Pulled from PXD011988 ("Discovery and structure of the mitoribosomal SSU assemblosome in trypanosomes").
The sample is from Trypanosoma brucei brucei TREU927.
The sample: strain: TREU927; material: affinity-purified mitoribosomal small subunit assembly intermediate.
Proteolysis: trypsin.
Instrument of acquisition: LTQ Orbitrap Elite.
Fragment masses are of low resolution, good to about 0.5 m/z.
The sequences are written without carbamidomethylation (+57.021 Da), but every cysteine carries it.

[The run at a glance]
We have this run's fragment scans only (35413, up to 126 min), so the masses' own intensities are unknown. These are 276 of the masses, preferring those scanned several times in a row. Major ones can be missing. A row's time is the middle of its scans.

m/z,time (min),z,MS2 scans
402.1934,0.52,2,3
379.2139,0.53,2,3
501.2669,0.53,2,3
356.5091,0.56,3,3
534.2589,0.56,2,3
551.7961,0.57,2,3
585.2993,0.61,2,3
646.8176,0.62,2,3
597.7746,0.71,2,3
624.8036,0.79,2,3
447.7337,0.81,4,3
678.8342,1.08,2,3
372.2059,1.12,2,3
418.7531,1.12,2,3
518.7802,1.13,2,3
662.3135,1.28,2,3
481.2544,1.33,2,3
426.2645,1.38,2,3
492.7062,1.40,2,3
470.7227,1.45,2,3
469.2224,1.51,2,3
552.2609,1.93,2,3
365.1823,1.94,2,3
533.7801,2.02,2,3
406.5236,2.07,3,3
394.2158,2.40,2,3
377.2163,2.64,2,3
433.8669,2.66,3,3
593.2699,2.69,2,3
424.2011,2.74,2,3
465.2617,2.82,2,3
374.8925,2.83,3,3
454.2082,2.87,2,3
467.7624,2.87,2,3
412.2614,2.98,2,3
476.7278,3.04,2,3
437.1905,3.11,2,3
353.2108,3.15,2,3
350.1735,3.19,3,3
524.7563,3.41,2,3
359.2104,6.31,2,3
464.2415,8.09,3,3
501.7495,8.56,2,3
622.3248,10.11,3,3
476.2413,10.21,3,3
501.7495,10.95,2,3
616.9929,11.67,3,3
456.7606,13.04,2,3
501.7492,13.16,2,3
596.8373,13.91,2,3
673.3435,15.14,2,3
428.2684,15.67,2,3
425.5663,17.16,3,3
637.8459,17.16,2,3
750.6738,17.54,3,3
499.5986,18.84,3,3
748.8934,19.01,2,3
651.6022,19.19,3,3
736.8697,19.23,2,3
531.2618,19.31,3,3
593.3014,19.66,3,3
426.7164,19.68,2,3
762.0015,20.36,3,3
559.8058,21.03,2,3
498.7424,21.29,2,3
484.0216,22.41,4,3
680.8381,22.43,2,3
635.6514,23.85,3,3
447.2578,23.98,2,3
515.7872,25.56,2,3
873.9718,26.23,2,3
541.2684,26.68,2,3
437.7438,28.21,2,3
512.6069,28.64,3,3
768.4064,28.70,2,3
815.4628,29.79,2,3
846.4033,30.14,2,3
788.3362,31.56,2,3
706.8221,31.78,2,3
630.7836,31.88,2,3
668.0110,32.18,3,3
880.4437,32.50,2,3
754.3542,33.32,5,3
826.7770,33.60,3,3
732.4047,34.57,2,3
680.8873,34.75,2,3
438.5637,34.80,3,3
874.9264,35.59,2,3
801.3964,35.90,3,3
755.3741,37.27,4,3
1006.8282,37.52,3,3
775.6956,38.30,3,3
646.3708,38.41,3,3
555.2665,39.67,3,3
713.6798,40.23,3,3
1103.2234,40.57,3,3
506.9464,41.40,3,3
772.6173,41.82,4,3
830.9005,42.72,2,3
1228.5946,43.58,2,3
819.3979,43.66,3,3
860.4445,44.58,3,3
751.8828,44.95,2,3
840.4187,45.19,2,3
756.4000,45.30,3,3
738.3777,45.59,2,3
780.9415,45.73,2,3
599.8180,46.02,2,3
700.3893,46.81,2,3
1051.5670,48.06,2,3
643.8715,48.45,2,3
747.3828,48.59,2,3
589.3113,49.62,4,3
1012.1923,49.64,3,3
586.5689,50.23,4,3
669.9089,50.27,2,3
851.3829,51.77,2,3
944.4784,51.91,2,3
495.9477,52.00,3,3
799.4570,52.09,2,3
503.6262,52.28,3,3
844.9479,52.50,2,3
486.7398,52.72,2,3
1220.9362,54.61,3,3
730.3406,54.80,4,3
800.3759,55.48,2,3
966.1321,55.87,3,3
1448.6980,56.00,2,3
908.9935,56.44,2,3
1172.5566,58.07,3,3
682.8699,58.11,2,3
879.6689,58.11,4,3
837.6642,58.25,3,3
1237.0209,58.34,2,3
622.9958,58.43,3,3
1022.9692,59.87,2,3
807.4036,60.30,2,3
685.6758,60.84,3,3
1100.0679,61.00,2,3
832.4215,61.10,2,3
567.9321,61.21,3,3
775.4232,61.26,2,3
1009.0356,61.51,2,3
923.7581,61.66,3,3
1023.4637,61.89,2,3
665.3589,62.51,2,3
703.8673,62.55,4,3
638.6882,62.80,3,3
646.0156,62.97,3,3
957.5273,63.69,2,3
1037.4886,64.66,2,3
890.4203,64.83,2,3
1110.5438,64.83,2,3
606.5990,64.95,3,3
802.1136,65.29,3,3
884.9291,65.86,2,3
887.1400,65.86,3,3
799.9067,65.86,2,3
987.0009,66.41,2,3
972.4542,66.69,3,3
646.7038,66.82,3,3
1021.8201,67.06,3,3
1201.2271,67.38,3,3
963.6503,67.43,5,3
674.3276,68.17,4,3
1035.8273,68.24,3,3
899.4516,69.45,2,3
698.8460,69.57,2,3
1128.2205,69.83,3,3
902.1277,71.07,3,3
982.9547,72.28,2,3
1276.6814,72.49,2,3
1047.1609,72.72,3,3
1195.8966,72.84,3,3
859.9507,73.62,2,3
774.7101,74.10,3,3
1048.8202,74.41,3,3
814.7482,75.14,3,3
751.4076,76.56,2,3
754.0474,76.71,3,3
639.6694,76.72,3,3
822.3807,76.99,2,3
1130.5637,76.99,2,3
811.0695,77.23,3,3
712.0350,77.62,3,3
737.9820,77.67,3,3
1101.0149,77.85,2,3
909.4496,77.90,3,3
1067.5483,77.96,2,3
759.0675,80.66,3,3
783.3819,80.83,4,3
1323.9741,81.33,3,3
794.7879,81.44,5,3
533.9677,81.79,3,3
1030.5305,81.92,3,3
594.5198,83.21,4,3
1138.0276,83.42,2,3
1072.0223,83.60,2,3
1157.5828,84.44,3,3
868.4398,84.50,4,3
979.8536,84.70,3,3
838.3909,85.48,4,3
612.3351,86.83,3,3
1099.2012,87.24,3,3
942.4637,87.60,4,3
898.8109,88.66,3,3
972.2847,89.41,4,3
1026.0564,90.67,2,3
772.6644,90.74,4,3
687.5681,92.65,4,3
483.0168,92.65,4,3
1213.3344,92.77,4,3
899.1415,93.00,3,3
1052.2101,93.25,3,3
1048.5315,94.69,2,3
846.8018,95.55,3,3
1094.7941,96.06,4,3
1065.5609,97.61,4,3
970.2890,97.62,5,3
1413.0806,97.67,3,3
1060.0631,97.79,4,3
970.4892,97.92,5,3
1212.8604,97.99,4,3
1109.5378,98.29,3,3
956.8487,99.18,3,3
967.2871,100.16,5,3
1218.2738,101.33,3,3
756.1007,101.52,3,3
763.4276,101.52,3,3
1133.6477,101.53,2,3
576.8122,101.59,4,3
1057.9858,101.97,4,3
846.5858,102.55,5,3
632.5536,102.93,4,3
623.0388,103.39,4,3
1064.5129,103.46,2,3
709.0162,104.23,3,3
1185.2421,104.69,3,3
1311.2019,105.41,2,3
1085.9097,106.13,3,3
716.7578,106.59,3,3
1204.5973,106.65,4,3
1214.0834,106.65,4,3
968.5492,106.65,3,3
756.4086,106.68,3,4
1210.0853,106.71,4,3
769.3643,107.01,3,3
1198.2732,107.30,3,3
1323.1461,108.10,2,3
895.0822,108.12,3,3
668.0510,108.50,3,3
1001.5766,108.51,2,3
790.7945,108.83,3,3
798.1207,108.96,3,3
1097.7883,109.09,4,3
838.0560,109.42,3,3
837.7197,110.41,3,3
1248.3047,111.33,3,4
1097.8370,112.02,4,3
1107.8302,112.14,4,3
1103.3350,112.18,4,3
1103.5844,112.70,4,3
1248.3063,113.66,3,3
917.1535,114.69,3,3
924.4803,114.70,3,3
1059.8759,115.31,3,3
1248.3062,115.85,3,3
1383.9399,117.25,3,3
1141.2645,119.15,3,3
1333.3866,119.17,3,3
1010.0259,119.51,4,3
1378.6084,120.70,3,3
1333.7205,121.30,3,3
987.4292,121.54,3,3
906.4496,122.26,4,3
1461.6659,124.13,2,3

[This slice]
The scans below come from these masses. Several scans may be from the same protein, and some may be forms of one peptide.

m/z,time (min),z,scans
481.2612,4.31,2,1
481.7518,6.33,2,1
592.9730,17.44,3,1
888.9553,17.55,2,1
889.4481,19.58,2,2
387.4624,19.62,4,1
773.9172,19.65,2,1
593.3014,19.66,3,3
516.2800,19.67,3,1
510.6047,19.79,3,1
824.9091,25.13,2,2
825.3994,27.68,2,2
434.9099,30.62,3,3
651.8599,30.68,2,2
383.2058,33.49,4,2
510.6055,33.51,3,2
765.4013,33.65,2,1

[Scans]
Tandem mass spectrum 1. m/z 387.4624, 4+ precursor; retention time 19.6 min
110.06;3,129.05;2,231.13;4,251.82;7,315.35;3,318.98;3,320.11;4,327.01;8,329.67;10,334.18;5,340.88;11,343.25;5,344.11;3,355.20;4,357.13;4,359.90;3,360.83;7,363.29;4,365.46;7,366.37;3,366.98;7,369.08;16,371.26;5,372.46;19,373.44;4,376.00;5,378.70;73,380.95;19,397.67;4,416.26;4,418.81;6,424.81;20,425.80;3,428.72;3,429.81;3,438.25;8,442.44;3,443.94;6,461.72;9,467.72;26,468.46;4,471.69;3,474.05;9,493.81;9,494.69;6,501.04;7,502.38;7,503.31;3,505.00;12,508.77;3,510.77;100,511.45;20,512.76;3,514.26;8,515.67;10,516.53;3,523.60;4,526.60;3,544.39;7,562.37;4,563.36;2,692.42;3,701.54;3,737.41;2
Interpretation: QFLATHLPHFHAK
Match probability: 99%
Protein: Large ribosomal subunit protein mL43 (Tb04.3I12.430, Q583E5)
Identified fragments: 467.72 = b12^3 or y12-H2O^3, 424.81 = y11^3, 369.08 = y6^2, 340.88 = b6-H2O^2, 329.67 = y8^3, 493.81 = y8^2, 514.26 = b9-H2O^2, 502.38 = y4, 355.20 = y3, 503.31 = y4 M+1, 110.06 = imm. H

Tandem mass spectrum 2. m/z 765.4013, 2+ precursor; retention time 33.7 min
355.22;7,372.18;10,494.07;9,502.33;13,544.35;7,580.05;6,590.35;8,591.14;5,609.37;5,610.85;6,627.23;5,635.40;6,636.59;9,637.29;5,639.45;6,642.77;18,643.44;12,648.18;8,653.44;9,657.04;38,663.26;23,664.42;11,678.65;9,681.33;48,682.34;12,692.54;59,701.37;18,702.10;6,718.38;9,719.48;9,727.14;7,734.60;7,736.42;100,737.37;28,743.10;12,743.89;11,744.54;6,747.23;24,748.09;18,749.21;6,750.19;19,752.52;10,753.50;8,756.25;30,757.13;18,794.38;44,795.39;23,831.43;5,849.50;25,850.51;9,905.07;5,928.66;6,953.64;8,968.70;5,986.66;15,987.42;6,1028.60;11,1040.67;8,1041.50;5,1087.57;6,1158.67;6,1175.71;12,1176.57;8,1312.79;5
Interpretation: [Gln->pyro-Glu]-QFLATHLPHFHAK
Match probability: 99%
Protein: Large ribosomal subunit protein mL43 (Tb04.3I12.430, Q583E5)
Identified fragments: 736.42 = y6, 692.54 = b12^2, 681.33 = b6, 794.38 = b7, 657.04 = b11^2, 756.25 = prec-H2O^2, 737.37 = y6 M+1, 849.50 = y7, 663.26 = b6-H2O, 795.39 = b7 M+1, 986.66 = y8, 502.33 = y4, 682.34 = b6 M+1, 1175.71 = b10, 664.42 = b6-H2O M+1, 1028.60 = b9, 372.18 = b3, 636.59 = y11^2, 719.48 = y6-NH3, 850.51 = y7 M+1, 494.07 = y8^2, 718.38 = y6-H2O, 1176.57 = b10 M+1, 544.35 = b5, 1087.57 = y9, 639.45 = y5, 580.05 = y10^2, 831.43 = y7-H2O, 1312.79 = b11

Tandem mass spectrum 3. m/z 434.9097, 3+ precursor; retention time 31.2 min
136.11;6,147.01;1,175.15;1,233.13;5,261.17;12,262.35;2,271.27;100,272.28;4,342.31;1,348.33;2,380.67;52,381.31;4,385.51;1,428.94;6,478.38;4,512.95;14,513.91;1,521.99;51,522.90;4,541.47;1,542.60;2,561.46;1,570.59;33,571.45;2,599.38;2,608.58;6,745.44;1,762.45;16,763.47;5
Interpretation: YPSVSIDLRPR
Match probability: 99%
Protein: Large ribosomal subunit protein mL43 (Tb04.3I12.430, Q583E5)
Identified fragments: 271.27 = y4^2, 380.67 = y10^3, 521.99 = y9^2, 570.59 = y10^2, 762.45 = b7, 512.95 = y9-H2O^2, 261.17 = b2, 233.13 = a2, 763.47 = b7 M+1, 478.38 = y8^2

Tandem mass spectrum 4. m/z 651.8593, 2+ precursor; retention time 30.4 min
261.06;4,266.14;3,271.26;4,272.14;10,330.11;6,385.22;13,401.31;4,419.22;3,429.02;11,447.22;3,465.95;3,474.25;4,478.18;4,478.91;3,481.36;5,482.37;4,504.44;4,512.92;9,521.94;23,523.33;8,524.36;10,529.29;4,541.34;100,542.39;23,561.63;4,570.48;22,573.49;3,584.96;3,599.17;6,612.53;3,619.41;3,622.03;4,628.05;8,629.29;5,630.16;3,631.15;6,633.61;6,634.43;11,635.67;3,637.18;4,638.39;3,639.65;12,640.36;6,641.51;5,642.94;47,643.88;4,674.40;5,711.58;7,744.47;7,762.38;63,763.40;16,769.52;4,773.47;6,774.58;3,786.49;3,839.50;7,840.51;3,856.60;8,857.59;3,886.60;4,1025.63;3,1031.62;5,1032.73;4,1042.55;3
Same neutral mass as scan 3, in a different charge state. Recurring here: that scan's b2, b7, y9^2 and y10^2.
Interpretation: YPSVSIDLRPR
Match probability: 99%
Protein: Large ribosomal subunit protein mL43 (Tb04.3I12.430, Q583E5)
Identified fragments: 541.34 = y4, 762.38 = b7, 642.94 = prec-H2O^2, 521.94 = y9^2, 542.39 = y4 M+1, 570.48 = y10^2, 763.40 = b7 M+1, 385.22 = y6^2, 429.02 = y7^2 or b4-H2O, 524.36 = y4-NH3, 272.14 = y2, 512.92 = y9-H2O^2, 856.60 = y7, 523.33 = y4-H2O, 744.47 = b7-H2O, 839.50 = y7-NH3, 330.11 = b3-H2O, 1031.62 = b9, 261.06 = b2, 769.52 = y6, 1032.73 = b9 M+1, 1025.63 = y9-NH3, 419.22 = a4, 840.51 = y7-NH3 M+1, 447.22 = b4, 1042.55 = y9

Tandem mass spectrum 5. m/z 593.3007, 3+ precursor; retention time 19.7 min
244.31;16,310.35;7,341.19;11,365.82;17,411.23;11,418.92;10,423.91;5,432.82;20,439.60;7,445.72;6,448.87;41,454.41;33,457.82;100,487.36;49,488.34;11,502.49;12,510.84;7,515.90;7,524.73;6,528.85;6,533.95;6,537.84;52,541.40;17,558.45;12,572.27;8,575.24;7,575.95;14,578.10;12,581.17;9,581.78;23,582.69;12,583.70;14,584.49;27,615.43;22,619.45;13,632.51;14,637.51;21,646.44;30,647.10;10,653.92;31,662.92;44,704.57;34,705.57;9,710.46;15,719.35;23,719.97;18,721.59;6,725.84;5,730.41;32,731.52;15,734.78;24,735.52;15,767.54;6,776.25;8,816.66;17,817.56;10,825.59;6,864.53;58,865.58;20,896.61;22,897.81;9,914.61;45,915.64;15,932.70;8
Interpretation: KVIISYCPSN[Deamidated]GAPNTR
Match probability: 98%
Protein: Large ribosomal subunit protein mL43 (Tb04.3I12.430, Q583E5)
Identified fragments: 457.82 = y9^2, 864.53 = b7, 537.84 = y10^2, 487.36 = y4, 914.61 = y9, 662.92 = y12^2, 704.57 = b6, 454.41 = b4, 730.41 = y7, 646.44 = b12^2, 719.35 = y13^2, 615.43 = y6, 637.51 = b12-H2O^2, 865.58 = b7 M+1, 432.82 = b7^2, 541.40 = b5, 365.82 = y7^2, 244.31 = y4^2, 915.64 = y9 M+1, 731.52 = y7 M+1, 619.45 = y11^2, 558.45 = y5, 488.34 = y4 M+1, 341.19 = b3, 705.57 = b6 M+1, 515.90 = b9-H2O^2, 825.59 = y15^2, 524.73 = b9^2, 528.85 = y10-H2O^2

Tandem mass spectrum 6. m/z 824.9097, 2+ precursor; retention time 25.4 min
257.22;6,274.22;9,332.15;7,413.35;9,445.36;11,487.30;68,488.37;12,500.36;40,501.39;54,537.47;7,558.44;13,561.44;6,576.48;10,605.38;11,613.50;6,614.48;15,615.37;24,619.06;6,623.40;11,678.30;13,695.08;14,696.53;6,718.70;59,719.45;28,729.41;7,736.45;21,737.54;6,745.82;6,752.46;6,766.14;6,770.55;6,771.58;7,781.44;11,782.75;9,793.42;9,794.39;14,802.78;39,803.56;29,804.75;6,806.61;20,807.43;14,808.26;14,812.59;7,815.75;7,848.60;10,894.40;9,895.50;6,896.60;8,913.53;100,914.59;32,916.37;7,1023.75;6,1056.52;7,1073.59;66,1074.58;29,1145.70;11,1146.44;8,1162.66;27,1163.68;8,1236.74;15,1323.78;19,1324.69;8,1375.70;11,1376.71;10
Compared with scan 5, the neutral mass is about 129.08 Da lighter. Shared peaks include scan 5's y4, y6, y10^2 and y11^2.
Interpretation: VIISYCPSNGAPNTR
Match probability: 99%
Protein: Large ribosomal subunit protein mL43 (Tb04.3I12.430, Q583E5)
Identified fragments: 913.53 = y9, 487.30 = y4, 1073.59 = y10, 718.70 = y13^2, 914.59 = y9 M+1, 1162.66 = b11, 615.37 = y6, 736.45 = b6, 1323.78 = y12, 1236.74 = y11, 558.44 = y5 or b5-H2O, 488.37 = y4 M+1, 1145.70 = b11-NH3, 576.48 = b5, 413.35 = b4, 896.60 = y9-NH3, 1324.69 = y12 M+1, 1163.68 = b11 M+1, 537.47 = y10^2, 729.41 = y7, 1056.52 = y10-NH3, 619.06 = y11^2, 737.54 = b6 M+1

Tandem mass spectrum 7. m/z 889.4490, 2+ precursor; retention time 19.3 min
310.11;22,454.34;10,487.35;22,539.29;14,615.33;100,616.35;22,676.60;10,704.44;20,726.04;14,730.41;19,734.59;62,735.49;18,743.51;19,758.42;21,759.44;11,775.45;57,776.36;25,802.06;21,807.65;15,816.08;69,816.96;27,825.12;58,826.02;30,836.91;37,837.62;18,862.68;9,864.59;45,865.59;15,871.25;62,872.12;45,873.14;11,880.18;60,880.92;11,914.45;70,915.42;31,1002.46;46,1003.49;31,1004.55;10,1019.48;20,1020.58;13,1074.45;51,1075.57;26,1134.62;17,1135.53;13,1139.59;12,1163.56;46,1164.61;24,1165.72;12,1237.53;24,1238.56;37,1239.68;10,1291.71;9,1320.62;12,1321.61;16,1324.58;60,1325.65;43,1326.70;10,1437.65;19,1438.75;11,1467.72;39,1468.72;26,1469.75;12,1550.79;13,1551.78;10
Same neutral mass as scan 5, in a different charge state and at about the same time. The peaks in common include scan 5's b4, b6, b7, y4, y6, y7 and y9.
Interpretation: KVIISYCPSN[Deamidated]GAPNTR
Match probability: 99%
Protein: Large ribosomal subunit protein mL43 (Tb04.3I12.430, Q583E5)
Identified fragments: 615.33 = y6, 914.45 = y9, 1324.58 = y12, 880.18 = prec-H2O^2, 1074.45 = y10, 1163.56 = b10, 864.59 = b7, 1325.65 = y12 M+1, 915.42 = y9 M+1, 1075.57 = y10 M+1, 1237.53 = y11, 1164.61 = b10 M+1, 487.35 = y4, 616.35 = y6 M+1, 704.44 = b6, 730.41 = y7, 1437.65 = y13, 865.59 = b7 M+1, 1550.79 = y14, 1438.75 = y13 M+1, 1551.78 = y14 M+1, 454.34 = b4, 1291.71 = b12

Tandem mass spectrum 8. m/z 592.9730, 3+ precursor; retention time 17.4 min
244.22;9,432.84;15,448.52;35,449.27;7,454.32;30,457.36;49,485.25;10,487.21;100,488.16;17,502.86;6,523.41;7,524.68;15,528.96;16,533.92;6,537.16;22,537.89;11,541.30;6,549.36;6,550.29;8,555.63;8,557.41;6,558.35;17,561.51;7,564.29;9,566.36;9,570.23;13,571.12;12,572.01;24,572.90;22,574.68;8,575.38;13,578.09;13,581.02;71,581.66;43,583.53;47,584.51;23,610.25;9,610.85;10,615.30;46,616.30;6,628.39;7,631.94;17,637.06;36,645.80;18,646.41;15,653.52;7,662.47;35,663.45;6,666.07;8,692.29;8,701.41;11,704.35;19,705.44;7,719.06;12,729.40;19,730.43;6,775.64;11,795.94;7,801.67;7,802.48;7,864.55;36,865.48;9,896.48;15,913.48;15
Against scan 5, this peptide measures about 0.98 Da lighter. The peaks in common include that scan's b9^2, y4, y4^2, y5, y6, y9^2, y12^2 and y13^2.
Interpretation: KVIISYCPSNGAPNTR
Match probability: 99%
Protein: Large ribosomal subunit protein mL43 (Tb04.3I12.430, Q583E5)
Identified fragments: 487.21 = y4, 457.36 = y9^2, 615.30 = y6, 581.66 = b10^2, 864.55 = b7, 637.06 = b12-H2O^2, 662.47 = y12^2, 454.32 = b4, 537.16 = y10^2, 729.40 = y7, 704.35 = b6, 645.80 = b12^2, 488.16 = y4 M+1, 558.35 = y5, 432.84 = b7^2, 913.48 = y9, 896.48 = y9-NH3, 524.68 = b9^2, 719.06 = y13^2, 775.64 = y14^2, 865.48 = b7 M+1, 244.22 = y4^2, 523.41 = b5-H2O, 705.44 = b6 M+1, 730.43 = y7 M+1, 616.30 = y6 M+1

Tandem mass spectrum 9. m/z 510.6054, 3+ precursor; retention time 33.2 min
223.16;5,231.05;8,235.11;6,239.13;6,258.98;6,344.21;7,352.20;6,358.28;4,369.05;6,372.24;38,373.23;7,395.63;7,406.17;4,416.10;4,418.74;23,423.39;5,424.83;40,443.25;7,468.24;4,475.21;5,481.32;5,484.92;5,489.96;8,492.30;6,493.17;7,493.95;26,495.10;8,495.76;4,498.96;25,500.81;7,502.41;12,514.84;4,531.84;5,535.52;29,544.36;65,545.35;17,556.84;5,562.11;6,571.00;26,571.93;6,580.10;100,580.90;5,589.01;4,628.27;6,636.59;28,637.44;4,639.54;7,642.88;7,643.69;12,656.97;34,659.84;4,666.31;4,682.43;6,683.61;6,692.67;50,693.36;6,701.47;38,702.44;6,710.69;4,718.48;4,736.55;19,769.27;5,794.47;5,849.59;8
Same neutral mass as scan 2, at another charge and at about the same time. Shared peaks include that scan's b11^2, b12^2, y4, y6, y7, y8^2, y10^2 and y11^2.
Interpretation: [Gln->pyro-Glu]-QFLATHLPHFHAK
Match probability: 99%
Protein: Large ribosomal subunit protein mL43 (Tb04.3I12.430, Q583E5)
Identified fragments: 580.10 = y10^2, 544.36 = b5 or y9^2, 692.67 = b12^2, 424.83 = y11^3, 372.24 = b3, 656.97 = b11^2, 535.52 = y9-H2O^2, 636.59 = y11^2, 571.00 = y10-H2O^2, 493.95 = y8^2, 736.55 = y6, 502.41 = y4, 849.59 = y7, 443.25 = b4, 373.23 = b3 M+1, 794.47 = b7, 514.84 = b9^2

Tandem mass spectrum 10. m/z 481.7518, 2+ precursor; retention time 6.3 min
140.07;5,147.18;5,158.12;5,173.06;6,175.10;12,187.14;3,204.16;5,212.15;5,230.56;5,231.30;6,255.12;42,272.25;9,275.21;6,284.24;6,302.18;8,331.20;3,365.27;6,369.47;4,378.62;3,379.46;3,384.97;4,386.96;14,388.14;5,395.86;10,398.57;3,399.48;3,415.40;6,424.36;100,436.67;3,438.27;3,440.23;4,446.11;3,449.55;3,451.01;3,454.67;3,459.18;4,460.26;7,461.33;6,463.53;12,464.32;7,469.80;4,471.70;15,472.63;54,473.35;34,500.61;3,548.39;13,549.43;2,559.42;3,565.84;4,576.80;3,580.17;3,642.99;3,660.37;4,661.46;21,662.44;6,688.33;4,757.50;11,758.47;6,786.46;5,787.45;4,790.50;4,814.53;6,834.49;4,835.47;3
Interpretation: N[Deamidated]GELCLKK
Match probability: 99%
Protein: Large ribosomal subunit protein mL43 (Tb04.3I12.430, Q583E5)
Identified fragments: 424.36 = y7^2, 472.63 = prec-H2O^2, 661.46 = y5, 386.96 = y6-H2O^2, 548.39 = y4, 395.86 = y6^2, 302.18 = b3, 275.21 = y2, 662.44 = y5 M+1, 284.24 = b3-H2O, 173.06 = b2, 147.18 = y1, 660.37 = a6, 790.50 = y6, 688.33 = b6, 549.43 = y4 M+1

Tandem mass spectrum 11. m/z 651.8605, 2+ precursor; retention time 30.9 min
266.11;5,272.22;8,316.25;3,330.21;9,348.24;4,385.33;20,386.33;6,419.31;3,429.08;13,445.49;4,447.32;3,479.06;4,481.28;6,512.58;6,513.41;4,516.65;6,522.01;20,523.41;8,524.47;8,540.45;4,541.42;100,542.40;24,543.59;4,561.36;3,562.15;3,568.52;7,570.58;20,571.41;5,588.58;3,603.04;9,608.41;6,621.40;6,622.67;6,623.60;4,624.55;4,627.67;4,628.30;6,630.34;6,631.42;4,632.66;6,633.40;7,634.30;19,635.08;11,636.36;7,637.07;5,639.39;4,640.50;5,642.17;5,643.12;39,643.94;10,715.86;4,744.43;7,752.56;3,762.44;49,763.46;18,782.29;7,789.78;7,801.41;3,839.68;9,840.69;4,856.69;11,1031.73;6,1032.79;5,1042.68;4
Same neutral mass as scan 3, in a different charge state and at about the same time. Recurring here: that scan's b7, y9^2 and y10^2.
Interpretation: YPSVSIDLRPR
Match probability: 99%
Protein: Large ribosomal subunit protein mL43 (Tb04.3I12.430, Q583E5)
Identified fragments: 541.42 = y4, 762.44 = b7, 643.12 = prec-H2O^2, 542.40 = y4 M+1, 522.01 = y9^2, 385.33 = y6^2, 570.58 = y10^2, 763.46 = b7 M+1, 429.08 = y7^2 or b4-H2O, 856.69 = y7, 330.21 = b3-H2O, 272.22 = y2, 524.47 = y4-NH3, 523.41 = y4-H2O, 744.43 = b7-H2O, 1031.73 = b9, 1032.79 = b9 M+1, 1042.68 = y9, 639.39 = y5-NH3, 348.24 = b3, 447.32 = b4, 752.56 = y6-NH3, 419.31 = a4

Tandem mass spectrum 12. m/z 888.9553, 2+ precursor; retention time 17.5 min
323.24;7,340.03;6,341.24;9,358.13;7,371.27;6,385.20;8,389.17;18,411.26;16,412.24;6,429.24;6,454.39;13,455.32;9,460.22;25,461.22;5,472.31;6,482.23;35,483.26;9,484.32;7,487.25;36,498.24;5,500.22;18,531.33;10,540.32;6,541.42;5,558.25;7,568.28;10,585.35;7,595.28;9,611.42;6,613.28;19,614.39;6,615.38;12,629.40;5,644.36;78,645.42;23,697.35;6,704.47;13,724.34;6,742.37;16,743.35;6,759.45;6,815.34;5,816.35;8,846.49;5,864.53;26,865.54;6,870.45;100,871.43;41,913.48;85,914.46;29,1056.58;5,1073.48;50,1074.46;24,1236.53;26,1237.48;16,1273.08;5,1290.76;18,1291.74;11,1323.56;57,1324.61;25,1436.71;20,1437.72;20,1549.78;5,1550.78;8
Same neutral mass as scan 8, in a different charge state and at about the same time. Shared peaks include scan 8's b4, b6, b7, y4, y5, y6 and y9.
Interpretation: KVIISYCPSNGAPNTR
Match probability: 99%
Protein: Large ribosomal subunit protein mL43 (Tb04.3I12.430, Q583E5)
Identified fragments: 913.48 = y9, 1323.56 = y12, 1073.48 = y10, 487.25 = y4, 914.46 = y9 M+1, 864.53 = b7, 1236.53 = y11, 1324.61 = y12 M+1, 1074.46 = y10 M+1, 1437.72 = y13 M+1, 1436.71 = y13, 1290.76 = b12, 1237.48 = y11 M+1, 454.39 = b4, 704.47 = b6, 615.38 = y6, 1291.74 = b12 M+1, 341.24 = b3, 816.35 = y8, 323.24 = b3-H2O, 558.25 = y5, 865.54 = b7 M+1, 540.32 = y5-H2O, 846.49 = b7-H2O, 1549.78 = y14, 1056.58 = y10-NH3

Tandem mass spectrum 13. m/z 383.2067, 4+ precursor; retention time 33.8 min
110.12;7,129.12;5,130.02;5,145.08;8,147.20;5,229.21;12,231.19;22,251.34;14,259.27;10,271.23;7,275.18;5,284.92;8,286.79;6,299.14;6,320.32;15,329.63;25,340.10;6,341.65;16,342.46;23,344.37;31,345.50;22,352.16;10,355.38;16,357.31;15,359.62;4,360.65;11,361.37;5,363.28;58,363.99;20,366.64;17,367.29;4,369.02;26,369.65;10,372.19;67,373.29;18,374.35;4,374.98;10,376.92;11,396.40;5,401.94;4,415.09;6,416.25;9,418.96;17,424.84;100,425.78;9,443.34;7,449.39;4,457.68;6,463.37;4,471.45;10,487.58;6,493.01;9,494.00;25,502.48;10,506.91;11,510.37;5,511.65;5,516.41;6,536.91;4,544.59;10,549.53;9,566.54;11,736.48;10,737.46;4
Same neutral mass as scan 9, in a different charge state. Recurring here: that scan's b3, b4, y6, y8^2 and y11^3.
Interpretation: [Gln->pyro-Glu]-QFLATHLPHFHAK
Match probability: 99%
Protein: Large ribosomal subunit protein mL43 (Tb04.3I12.430, Q583E5)
Identified fragments: 424.84 = y11^3, 372.19 = b3, 363.28 = y9^3, 344.37 = a3, 369.02 = y6^2, 494.00 = y8^2, 231.19 = a2, 373.29 = b3 M+1, 341.65 = b6^2, 355.38 = y3, 320.32 = y5^2, 259.27 = b2, 736.48 = y6, 544.59 = y9^2, 443.34 = b4, 110.12 = imm. H, 147.20 = y1, 129.12 = y1-H2O, 737.46 = y6 M+1

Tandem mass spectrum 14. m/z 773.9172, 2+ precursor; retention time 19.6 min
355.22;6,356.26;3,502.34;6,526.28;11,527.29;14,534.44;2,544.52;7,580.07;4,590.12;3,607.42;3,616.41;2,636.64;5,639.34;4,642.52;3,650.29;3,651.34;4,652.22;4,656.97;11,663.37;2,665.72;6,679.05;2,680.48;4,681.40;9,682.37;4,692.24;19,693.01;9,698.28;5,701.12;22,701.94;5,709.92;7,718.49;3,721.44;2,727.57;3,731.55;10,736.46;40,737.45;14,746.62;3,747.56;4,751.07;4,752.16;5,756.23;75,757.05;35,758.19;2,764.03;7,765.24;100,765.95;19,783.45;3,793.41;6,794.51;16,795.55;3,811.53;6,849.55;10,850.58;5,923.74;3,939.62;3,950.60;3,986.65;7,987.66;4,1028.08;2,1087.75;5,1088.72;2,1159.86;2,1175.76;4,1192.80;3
Against scan 9, this peptide measures about 17.03 Da heavier. Shared peaks include scan 9's y4, y6 and y7. Shifted by that mass: scan 9's b7 to 811.53.
Interpretation: QFLATHLPHFHAK
Match probability: 99%
Protein: Large ribosomal subunit protein mL43 (Tb04.3I12.430, Q583E5)
Identified fragments: 765.24 = prec-H2O^2, 736.46 = y6, 701.12 = b12^2 or y12-H2O^2, 794.51 = b7-NH3, 737.45 = y6 M+1, 849.55 = y7, 681.40 = b6-NH3, 986.65 = y8, 709.92 = y12^2, 811.53 = b7, 502.34 = y4, 793.41 = b7-H2O, 355.22 = y3, 850.58 = y7 M+1, 987.66 = y8 M+1, 680.48 = b6-H2O, 1175.76 = b10-NH3, 639.34 = y5, 682.37 = b6-NH3 M+1, 795.55 = b7-NH3 M+1, 1192.80 = b10

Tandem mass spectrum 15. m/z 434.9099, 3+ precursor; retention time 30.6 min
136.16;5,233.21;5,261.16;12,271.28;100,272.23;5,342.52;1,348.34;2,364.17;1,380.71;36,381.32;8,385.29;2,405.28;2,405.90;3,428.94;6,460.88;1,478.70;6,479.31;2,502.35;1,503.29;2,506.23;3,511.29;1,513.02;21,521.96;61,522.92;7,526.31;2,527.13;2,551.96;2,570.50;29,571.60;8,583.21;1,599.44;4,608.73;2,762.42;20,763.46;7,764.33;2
The same precursor as scan 3. Recurring here: that scan's b2, b7, y4^2, y8^2, y9^2, y10^2 and y10^3.
Interpretation: YPSVSIDLRPR
Match probability: 99%
Protein: Large ribosomal subunit protein mL43 (Tb04.3I12.430, Q583E5)
Identified fragments: 271.28 = y4^2, 521.96 = y9^2, 380.71 = y10^3, 570.50 = y10^2, 513.02 = y9-H2O^2, 762.42 = b7, 261.16 = b2, 763.46 = b7 M+1, 478.70 = y8^2, 233.21 = a2

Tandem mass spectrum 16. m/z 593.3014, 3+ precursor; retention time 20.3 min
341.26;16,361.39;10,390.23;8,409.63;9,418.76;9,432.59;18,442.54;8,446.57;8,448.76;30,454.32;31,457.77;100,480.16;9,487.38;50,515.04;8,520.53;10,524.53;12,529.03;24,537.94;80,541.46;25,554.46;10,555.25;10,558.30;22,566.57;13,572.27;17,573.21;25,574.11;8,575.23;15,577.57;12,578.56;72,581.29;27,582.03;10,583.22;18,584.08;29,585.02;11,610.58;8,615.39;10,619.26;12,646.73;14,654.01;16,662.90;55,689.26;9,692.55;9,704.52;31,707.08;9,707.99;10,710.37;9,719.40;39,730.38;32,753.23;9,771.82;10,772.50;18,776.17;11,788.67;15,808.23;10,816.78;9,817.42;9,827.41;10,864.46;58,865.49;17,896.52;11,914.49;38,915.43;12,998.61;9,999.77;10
Same neutral mass as scan 7, at another charge. The peaks in common include that scan's b4, b6, b7, y4, y6, y7 and y9.
Interpretation: KVIISYCPSN[Deamidated]GAPNTR
Match probability: 98%
Protein: Large ribosomal subunit protein mL43 (Tb04.3I12.430, Q583E5)
Identified fragments: 457.77 = y9^2, 537.94 = y10^2, 864.46 = b7, 662.90 = y12^2, 487.38 = y4, 719.40 = y13^2, 914.49 = y9, 730.38 = y7, 454.32 = b4, 704.52 = b6, 541.46 = b5, 558.30 = y5, 865.49 = b7 M+1, 341.26 = b3, 619.26 = y11^2, 915.43 = y9 M+1, 776.17 = y14^2, 615.39 = y6, 817.42 = y8, 390.23 = y3

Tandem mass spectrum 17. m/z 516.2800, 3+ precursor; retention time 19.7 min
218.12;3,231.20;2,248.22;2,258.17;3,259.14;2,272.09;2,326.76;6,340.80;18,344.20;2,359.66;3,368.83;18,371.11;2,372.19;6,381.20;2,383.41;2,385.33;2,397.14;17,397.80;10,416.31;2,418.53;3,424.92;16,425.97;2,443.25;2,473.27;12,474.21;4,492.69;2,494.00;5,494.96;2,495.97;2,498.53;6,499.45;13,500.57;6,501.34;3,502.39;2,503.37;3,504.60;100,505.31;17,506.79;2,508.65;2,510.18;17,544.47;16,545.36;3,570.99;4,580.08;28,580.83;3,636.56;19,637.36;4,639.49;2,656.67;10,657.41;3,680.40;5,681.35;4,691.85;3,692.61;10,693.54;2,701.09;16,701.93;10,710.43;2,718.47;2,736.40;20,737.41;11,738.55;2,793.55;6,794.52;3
Compared with scan 13, this peptide measures about 17.02 Da heavier. The peaks in common include that scan's y6, y6^2, y8^2 and y9^2.
Interpretation: QFLATHLPHFHAK
Match probability: 99%
Protein: Large ribosomal subunit protein mL43 (Tb04.3I12.430, Q583E5)
Identified fragments: 580.08 = y10^2, 736.40 = y6, 636.56 = y11^2, 368.83 = y6^2, 340.80 = b6-H2O^2, 397.14 = b7-H2O^2, 701.09 = b12^2 or y12-H2O^2, 544.47 = y9^2, 737.41 = y6 M+1, 372.19 = b3-NH3, 494.00 = y8^2, 258.17 = b2-H2O, 218.12 = y2, 443.25 = b4-NH3

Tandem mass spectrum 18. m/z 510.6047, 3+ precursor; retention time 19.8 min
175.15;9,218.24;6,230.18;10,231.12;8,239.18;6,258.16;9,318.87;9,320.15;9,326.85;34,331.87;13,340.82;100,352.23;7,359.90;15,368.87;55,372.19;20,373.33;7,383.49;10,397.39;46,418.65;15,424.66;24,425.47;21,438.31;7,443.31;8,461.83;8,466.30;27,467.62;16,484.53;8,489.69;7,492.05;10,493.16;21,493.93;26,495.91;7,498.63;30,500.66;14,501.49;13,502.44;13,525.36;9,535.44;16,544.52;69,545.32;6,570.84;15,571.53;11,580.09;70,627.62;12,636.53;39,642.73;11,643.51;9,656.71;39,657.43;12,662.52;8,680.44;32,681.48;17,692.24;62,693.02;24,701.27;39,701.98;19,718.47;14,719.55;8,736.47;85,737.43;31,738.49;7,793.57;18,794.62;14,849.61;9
Same precursor as scan 9, but 13 min earlier. Shared peaks include scan 9's b11^2, b12^2, y4, y6, y7, y8^2, y10^2 and y11^2.
Interpretation: [Gln->pyro-Glu]-QFLATHLPHFHAK
Match probability: 99%
Protein: Large ribosomal subunit protein mL43 (Tb04.3I12.430, Q583E5)
Identified fragments: 736.47 = y6, 580.09 = y10^2, 544.52 = y9^2 or b5, 692.24 = b12^2, 368.87 = y6^2, 636.53 = y11^2, 656.71 = b11^2, 737.43 = y6 M+1, 493.93 = y8^2, 372.19 = b3, 502.44 = y4, 849.61 = y7, 443.31 = b4, 373.33 = b3 M+1, 218.24 = y2

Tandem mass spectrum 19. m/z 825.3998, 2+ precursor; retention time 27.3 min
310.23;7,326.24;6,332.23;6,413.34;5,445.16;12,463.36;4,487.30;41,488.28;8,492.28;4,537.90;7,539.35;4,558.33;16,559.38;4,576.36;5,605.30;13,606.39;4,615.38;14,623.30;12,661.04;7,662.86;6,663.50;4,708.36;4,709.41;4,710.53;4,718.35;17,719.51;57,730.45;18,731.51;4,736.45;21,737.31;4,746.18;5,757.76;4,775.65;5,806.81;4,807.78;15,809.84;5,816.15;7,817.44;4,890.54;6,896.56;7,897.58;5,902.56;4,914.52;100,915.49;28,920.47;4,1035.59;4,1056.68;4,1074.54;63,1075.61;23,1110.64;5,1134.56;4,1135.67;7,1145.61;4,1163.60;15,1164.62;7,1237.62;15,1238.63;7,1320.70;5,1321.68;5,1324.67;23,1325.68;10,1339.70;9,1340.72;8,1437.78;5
Relative to scan 6, this peptide measures about 0.98 Da heavier. The peaks in common include scan 6's b4, b5, b6, y4, y6 and y10^2.
Interpretation: VIISYCPSN[Deamidated]GAPNTR
Match probability: 99%
Protein: Large ribosomal subunit protein mL43 (Tb04.3I12.430, Q583E5)
Identified fragments: 914.52 = y9, 1074.54 = y10, 719.51 = y13^2, 487.30 = y4, 915.49 = y9 M+1, 1324.67 = y12, 1075.61 = y10 M+1, 736.45 = b6, 730.45 = y7, 718.35 = b6-H2O, 558.33 = y5, 1163.60 = b11, 1237.62 = y11, 615.38 = y6, 1325.68 = y12 M+1, 488.28 = y4 M+1, 1238.63 = y11 M+1, 537.90 = y10^2, 1164.62 = b11 M+1, 896.56 = y9-H2O, 1135.67 = a11, 326.24 = b3, 662.86 = y12^2, 576.36 = b5, 1437.78 = y13, 413.34 = b4, 897.58 = y9-H2O M+1, 817.44 = y8, 737.31 = b6 M+1, 1145.61 = b11-H2O, 1035.59 = b9, 920.47 = b8, 731.51 = y7 M+1, 708.36 = a6, 902.56 = b8-H2O

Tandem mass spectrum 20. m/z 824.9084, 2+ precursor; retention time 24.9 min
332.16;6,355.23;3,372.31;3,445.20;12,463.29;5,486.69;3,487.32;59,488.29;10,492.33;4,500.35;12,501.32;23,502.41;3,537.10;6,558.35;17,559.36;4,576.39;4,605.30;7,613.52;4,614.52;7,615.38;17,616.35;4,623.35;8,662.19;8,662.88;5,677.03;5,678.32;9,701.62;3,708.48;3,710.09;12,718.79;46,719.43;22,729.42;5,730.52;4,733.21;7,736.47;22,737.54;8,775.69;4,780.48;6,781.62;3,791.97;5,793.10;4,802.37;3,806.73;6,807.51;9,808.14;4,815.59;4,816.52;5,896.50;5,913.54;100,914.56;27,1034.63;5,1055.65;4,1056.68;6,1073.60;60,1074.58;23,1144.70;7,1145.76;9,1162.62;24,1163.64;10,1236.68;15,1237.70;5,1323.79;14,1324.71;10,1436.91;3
The same precursor as scan 6. Recurring here: that scan's y4, y6, y7, y9, y10, y11, y12 and y13^2.
Interpretation: VIISYCPSNGAPNTR
Match probability: 99%
Protein: Large ribosomal subunit protein mL43 (Tb04.3I12.430, Q583E5)
Identified fragments: 913.54 = y9, 1073.60 = y10, 487.32 = y4, 718.79 = y13^2, 914.56 = y9 M+1, 1162.62 = b11, 736.47 = b6, 615.38 = y6, 558.35 = y5, 1236.68 = y11, 1323.79 = y12, 710.09 = y13-H2O^2, 488.29 = y4 M+1, 1163.64 = b11 M+1, 1324.71 = y12 M+1, 1145.76 = b11-NH3, 737.54 = b6 M+1, 1144.70 = b11-H2O, 1237.70 = y11 M+1, 896.50 = y9-NH3, 1034.63 = b9, 729.42 = y7, 815.59 = b7-H2O, 616.35 = y6 M+1, 1055.65 = y10-H2O, 576.39 = b5, 708.48 = a6, 372.31 = y3-H2O

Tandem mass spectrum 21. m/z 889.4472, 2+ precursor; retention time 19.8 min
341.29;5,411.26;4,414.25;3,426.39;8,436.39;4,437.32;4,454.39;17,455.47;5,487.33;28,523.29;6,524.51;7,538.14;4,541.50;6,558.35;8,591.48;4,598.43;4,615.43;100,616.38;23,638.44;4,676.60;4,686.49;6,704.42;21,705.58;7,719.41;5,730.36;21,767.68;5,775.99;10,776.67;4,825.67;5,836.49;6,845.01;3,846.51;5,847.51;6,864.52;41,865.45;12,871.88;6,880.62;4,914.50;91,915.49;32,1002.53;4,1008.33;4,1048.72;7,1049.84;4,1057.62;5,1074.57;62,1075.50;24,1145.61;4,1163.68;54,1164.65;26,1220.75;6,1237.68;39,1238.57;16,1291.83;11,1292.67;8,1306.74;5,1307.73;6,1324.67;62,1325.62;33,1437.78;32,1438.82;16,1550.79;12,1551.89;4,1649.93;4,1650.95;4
The same neutral mass as scan 5, in a different charge state and at about the same time. Shared peaks include that scan's b7, y4, y5, y6, y7, y9, y13^2 and y15^2.
Interpretation: KVIISYCPSN[Deamidated]GAPNTR
Match probability: 99%
Protein: Large ribosomal subunit protein mL43 (Tb04.3I12.430, Q583E5)
Identified fragments: 615.43 = y6, 914.50 = y9, 1324.67 = y12, 1074.57 = y10, 1163.68 = b10, 864.52 = b7, 1237.68 = y11, 1325.62 = y12 M+1, 915.49 = y9 M+1, 1437.78 = y13, 487.33 = y4, 1164.65 = b10 M+1, 1075.50 = y10 M+1, 616.38 = y6 M+1, 704.42 = b6, 730.36 = y7, 454.39 = b4, 1438.82 = y13 M+1, 1238.57 = y11 M+1, 865.45 = b7 M+1, 1550.79 = y14, 1291.83 = b12, 775.99 = y14^2, 426.39 = a4, 1292.67 = b12 M+1, 558.35 = y5, 1048.72 = b9, 524.51 = b5-NH3, 705.58 = b6 M+1, 836.49 = a7, 847.51 = b7-NH3, 1220.75 = b11, 541.50 = b5, 686.49 = b6-H2O, 719.41 = y13^2, 1057.62 = y10-NH3, 846.51 = b7-H2O, 341.29 = b3, 825.67 = y15^2, 1306.74 = y12-H2O, 455.47 = b4 M+1, 598.43 = y6-NH3, 437.32 = b4-NH3, 1551.89 = y14 M+1, 880.62 = prec-H2O^2, 1649.93 = y15, 436.39 = b4-H2O, 676.60 = a6, 1049.84 = b9 M+1, 1145.61 = b10-H2O, 1650.95 = y15 M+1

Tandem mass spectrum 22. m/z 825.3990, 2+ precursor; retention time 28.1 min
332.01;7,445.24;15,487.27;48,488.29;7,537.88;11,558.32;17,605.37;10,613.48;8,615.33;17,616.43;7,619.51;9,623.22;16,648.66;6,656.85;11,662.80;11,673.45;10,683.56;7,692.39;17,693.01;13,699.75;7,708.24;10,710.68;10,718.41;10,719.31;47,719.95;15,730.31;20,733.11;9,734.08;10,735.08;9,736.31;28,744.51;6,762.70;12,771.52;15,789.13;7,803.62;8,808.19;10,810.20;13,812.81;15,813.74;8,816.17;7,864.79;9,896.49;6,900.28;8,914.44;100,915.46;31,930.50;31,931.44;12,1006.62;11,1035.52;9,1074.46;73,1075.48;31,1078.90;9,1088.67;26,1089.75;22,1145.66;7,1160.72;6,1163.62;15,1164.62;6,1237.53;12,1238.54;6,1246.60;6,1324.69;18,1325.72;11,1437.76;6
Same precursor as scan 19. The peaks in common include that scan's y9, y10, y10^2, y11, y12, y12^2, y13 and y13^2.
Interpretation: VIISYCPSN[Deamidated]GAPNTR
Match probability: 98%
Protein: Large ribosomal subunit protein mL43 (Tb04.3I12.430, Q583E5)
Identified fragments: 914.44 = y9, 1074.46 = y10, 487.27 = y4, 719.31 = y13^2, 1075.48 = y10 M+1, 915.46 = y9 M+1, 736.31 = b6, 730.31 = y7, 1324.69 = y12, 558.32 = y5 or b5-H2O, 615.33 = y6, 1163.62 = b11, 1237.53 = y11, 1325.72 = y12 M+1, 662.80 = y12^2, 537.88 = y10^2, 718.41 = b6-H2O, 619.51 = y11^2, 1035.52 = b9, 616.43 = y6 M+1, 488.29 = y4 M+1, 1145.66 = b11-H2O, 1437.76 = y13, 1238.54 = y11 M+1, 1164.62 = b11 M+1, 896.49 = y9-H2O

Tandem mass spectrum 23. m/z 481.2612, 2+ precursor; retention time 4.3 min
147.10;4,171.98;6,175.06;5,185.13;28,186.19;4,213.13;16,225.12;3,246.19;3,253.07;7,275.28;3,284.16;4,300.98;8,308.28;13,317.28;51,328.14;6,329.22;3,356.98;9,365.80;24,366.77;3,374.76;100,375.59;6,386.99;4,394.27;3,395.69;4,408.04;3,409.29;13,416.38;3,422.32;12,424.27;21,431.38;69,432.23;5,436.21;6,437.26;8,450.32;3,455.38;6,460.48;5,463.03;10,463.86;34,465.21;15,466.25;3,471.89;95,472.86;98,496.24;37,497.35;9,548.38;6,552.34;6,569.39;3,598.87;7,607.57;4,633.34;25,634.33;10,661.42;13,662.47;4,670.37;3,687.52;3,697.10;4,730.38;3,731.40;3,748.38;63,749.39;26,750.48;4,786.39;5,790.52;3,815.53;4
Against scan 10, this peptide measures about 0.98 Da lighter. Shared peaks include scan 10's y1, y2, y4, y5, y6 and y7^2.
Interpretation: NGELCLKK
Match probability: 80%
Protein: Large ribosomal subunit protein mL43 (Tb04.3I12.430, Q583E5), if the peptide is right
Identified fragments: 471.89 = prec-H2O^2, 424.27 = y7^2, 661.42 = y5, 300.98 = b3, 548.38 = y4, 171.98 = b2, 284.16 = b3-NH3, 815.53 = b7, 662.47 = y5 M+1, 147.10 = y1, 790.52 = y6, 670.37 = b6-NH3, 275.28 = y2

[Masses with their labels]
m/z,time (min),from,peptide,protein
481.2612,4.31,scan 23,NGELCLKK (uncertain),"Tb04.3I12.430, if the peptide is right"
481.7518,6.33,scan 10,N[Deamidated]GELCLKK,Tb04.3I12.430
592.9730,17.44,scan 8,KVIISYCPSNGAPNTR,Tb04.3I12.430
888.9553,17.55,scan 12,KVIISYCPSNGAPNTR,Tb04.3I12.430
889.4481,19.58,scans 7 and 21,KVIISYCPSN[Deamidated]GAPNTR,Tb04.3I12.430
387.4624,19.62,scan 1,QFLATHLPHFHAK,Tb04.3I12.430
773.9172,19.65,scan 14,QFLATHLPHFHAK,Tb04.3I12.430
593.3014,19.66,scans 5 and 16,KVIISYCPSN[Deamidated]GAPNTR,Tb04.3I12.430
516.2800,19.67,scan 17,QFLATHLPHFHAK,Tb04.3I12.430
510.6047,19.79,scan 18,[Gln->pyro-Glu]-QFLATHLPHFHAK,Tb04.3I12.430
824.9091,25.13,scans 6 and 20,VIISYCPSNGAPNTR,Tb04.3I12.430
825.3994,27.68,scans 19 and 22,VIISYCPSN[Deamidated]GAPNTR,Tb04.3I12.430
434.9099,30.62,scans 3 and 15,YPSVSIDLRPR,Tb04.3I12.430
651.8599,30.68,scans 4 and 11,YPSVSIDLRPR,Tb04.3I12.430
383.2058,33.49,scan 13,[Gln->pyro-Glu]-QFLATHLPHFHAK,Tb04.3I12.430
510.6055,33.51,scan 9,[Gln->pyro-Glu]-QFLATHLPHFHAK,Tb04.3I12.430
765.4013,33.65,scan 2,[Gln->pyro-Glu]-QFLATHLPHFHAK,Tb04.3I12.430

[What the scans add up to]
- Scans 1, 2, 3, 4, 5, 6, 7, 8, 9, 10, 11, 12, 13, 14, 15, 16, 17, 18, 19, 20, 21 and 22: 5 peptides of Large ribosomal subunit protein mL43 (Tb04.3I12.430, Q583E5). These scans cover residues 4-50 of its 260 residues. Scan 23 may belong here too.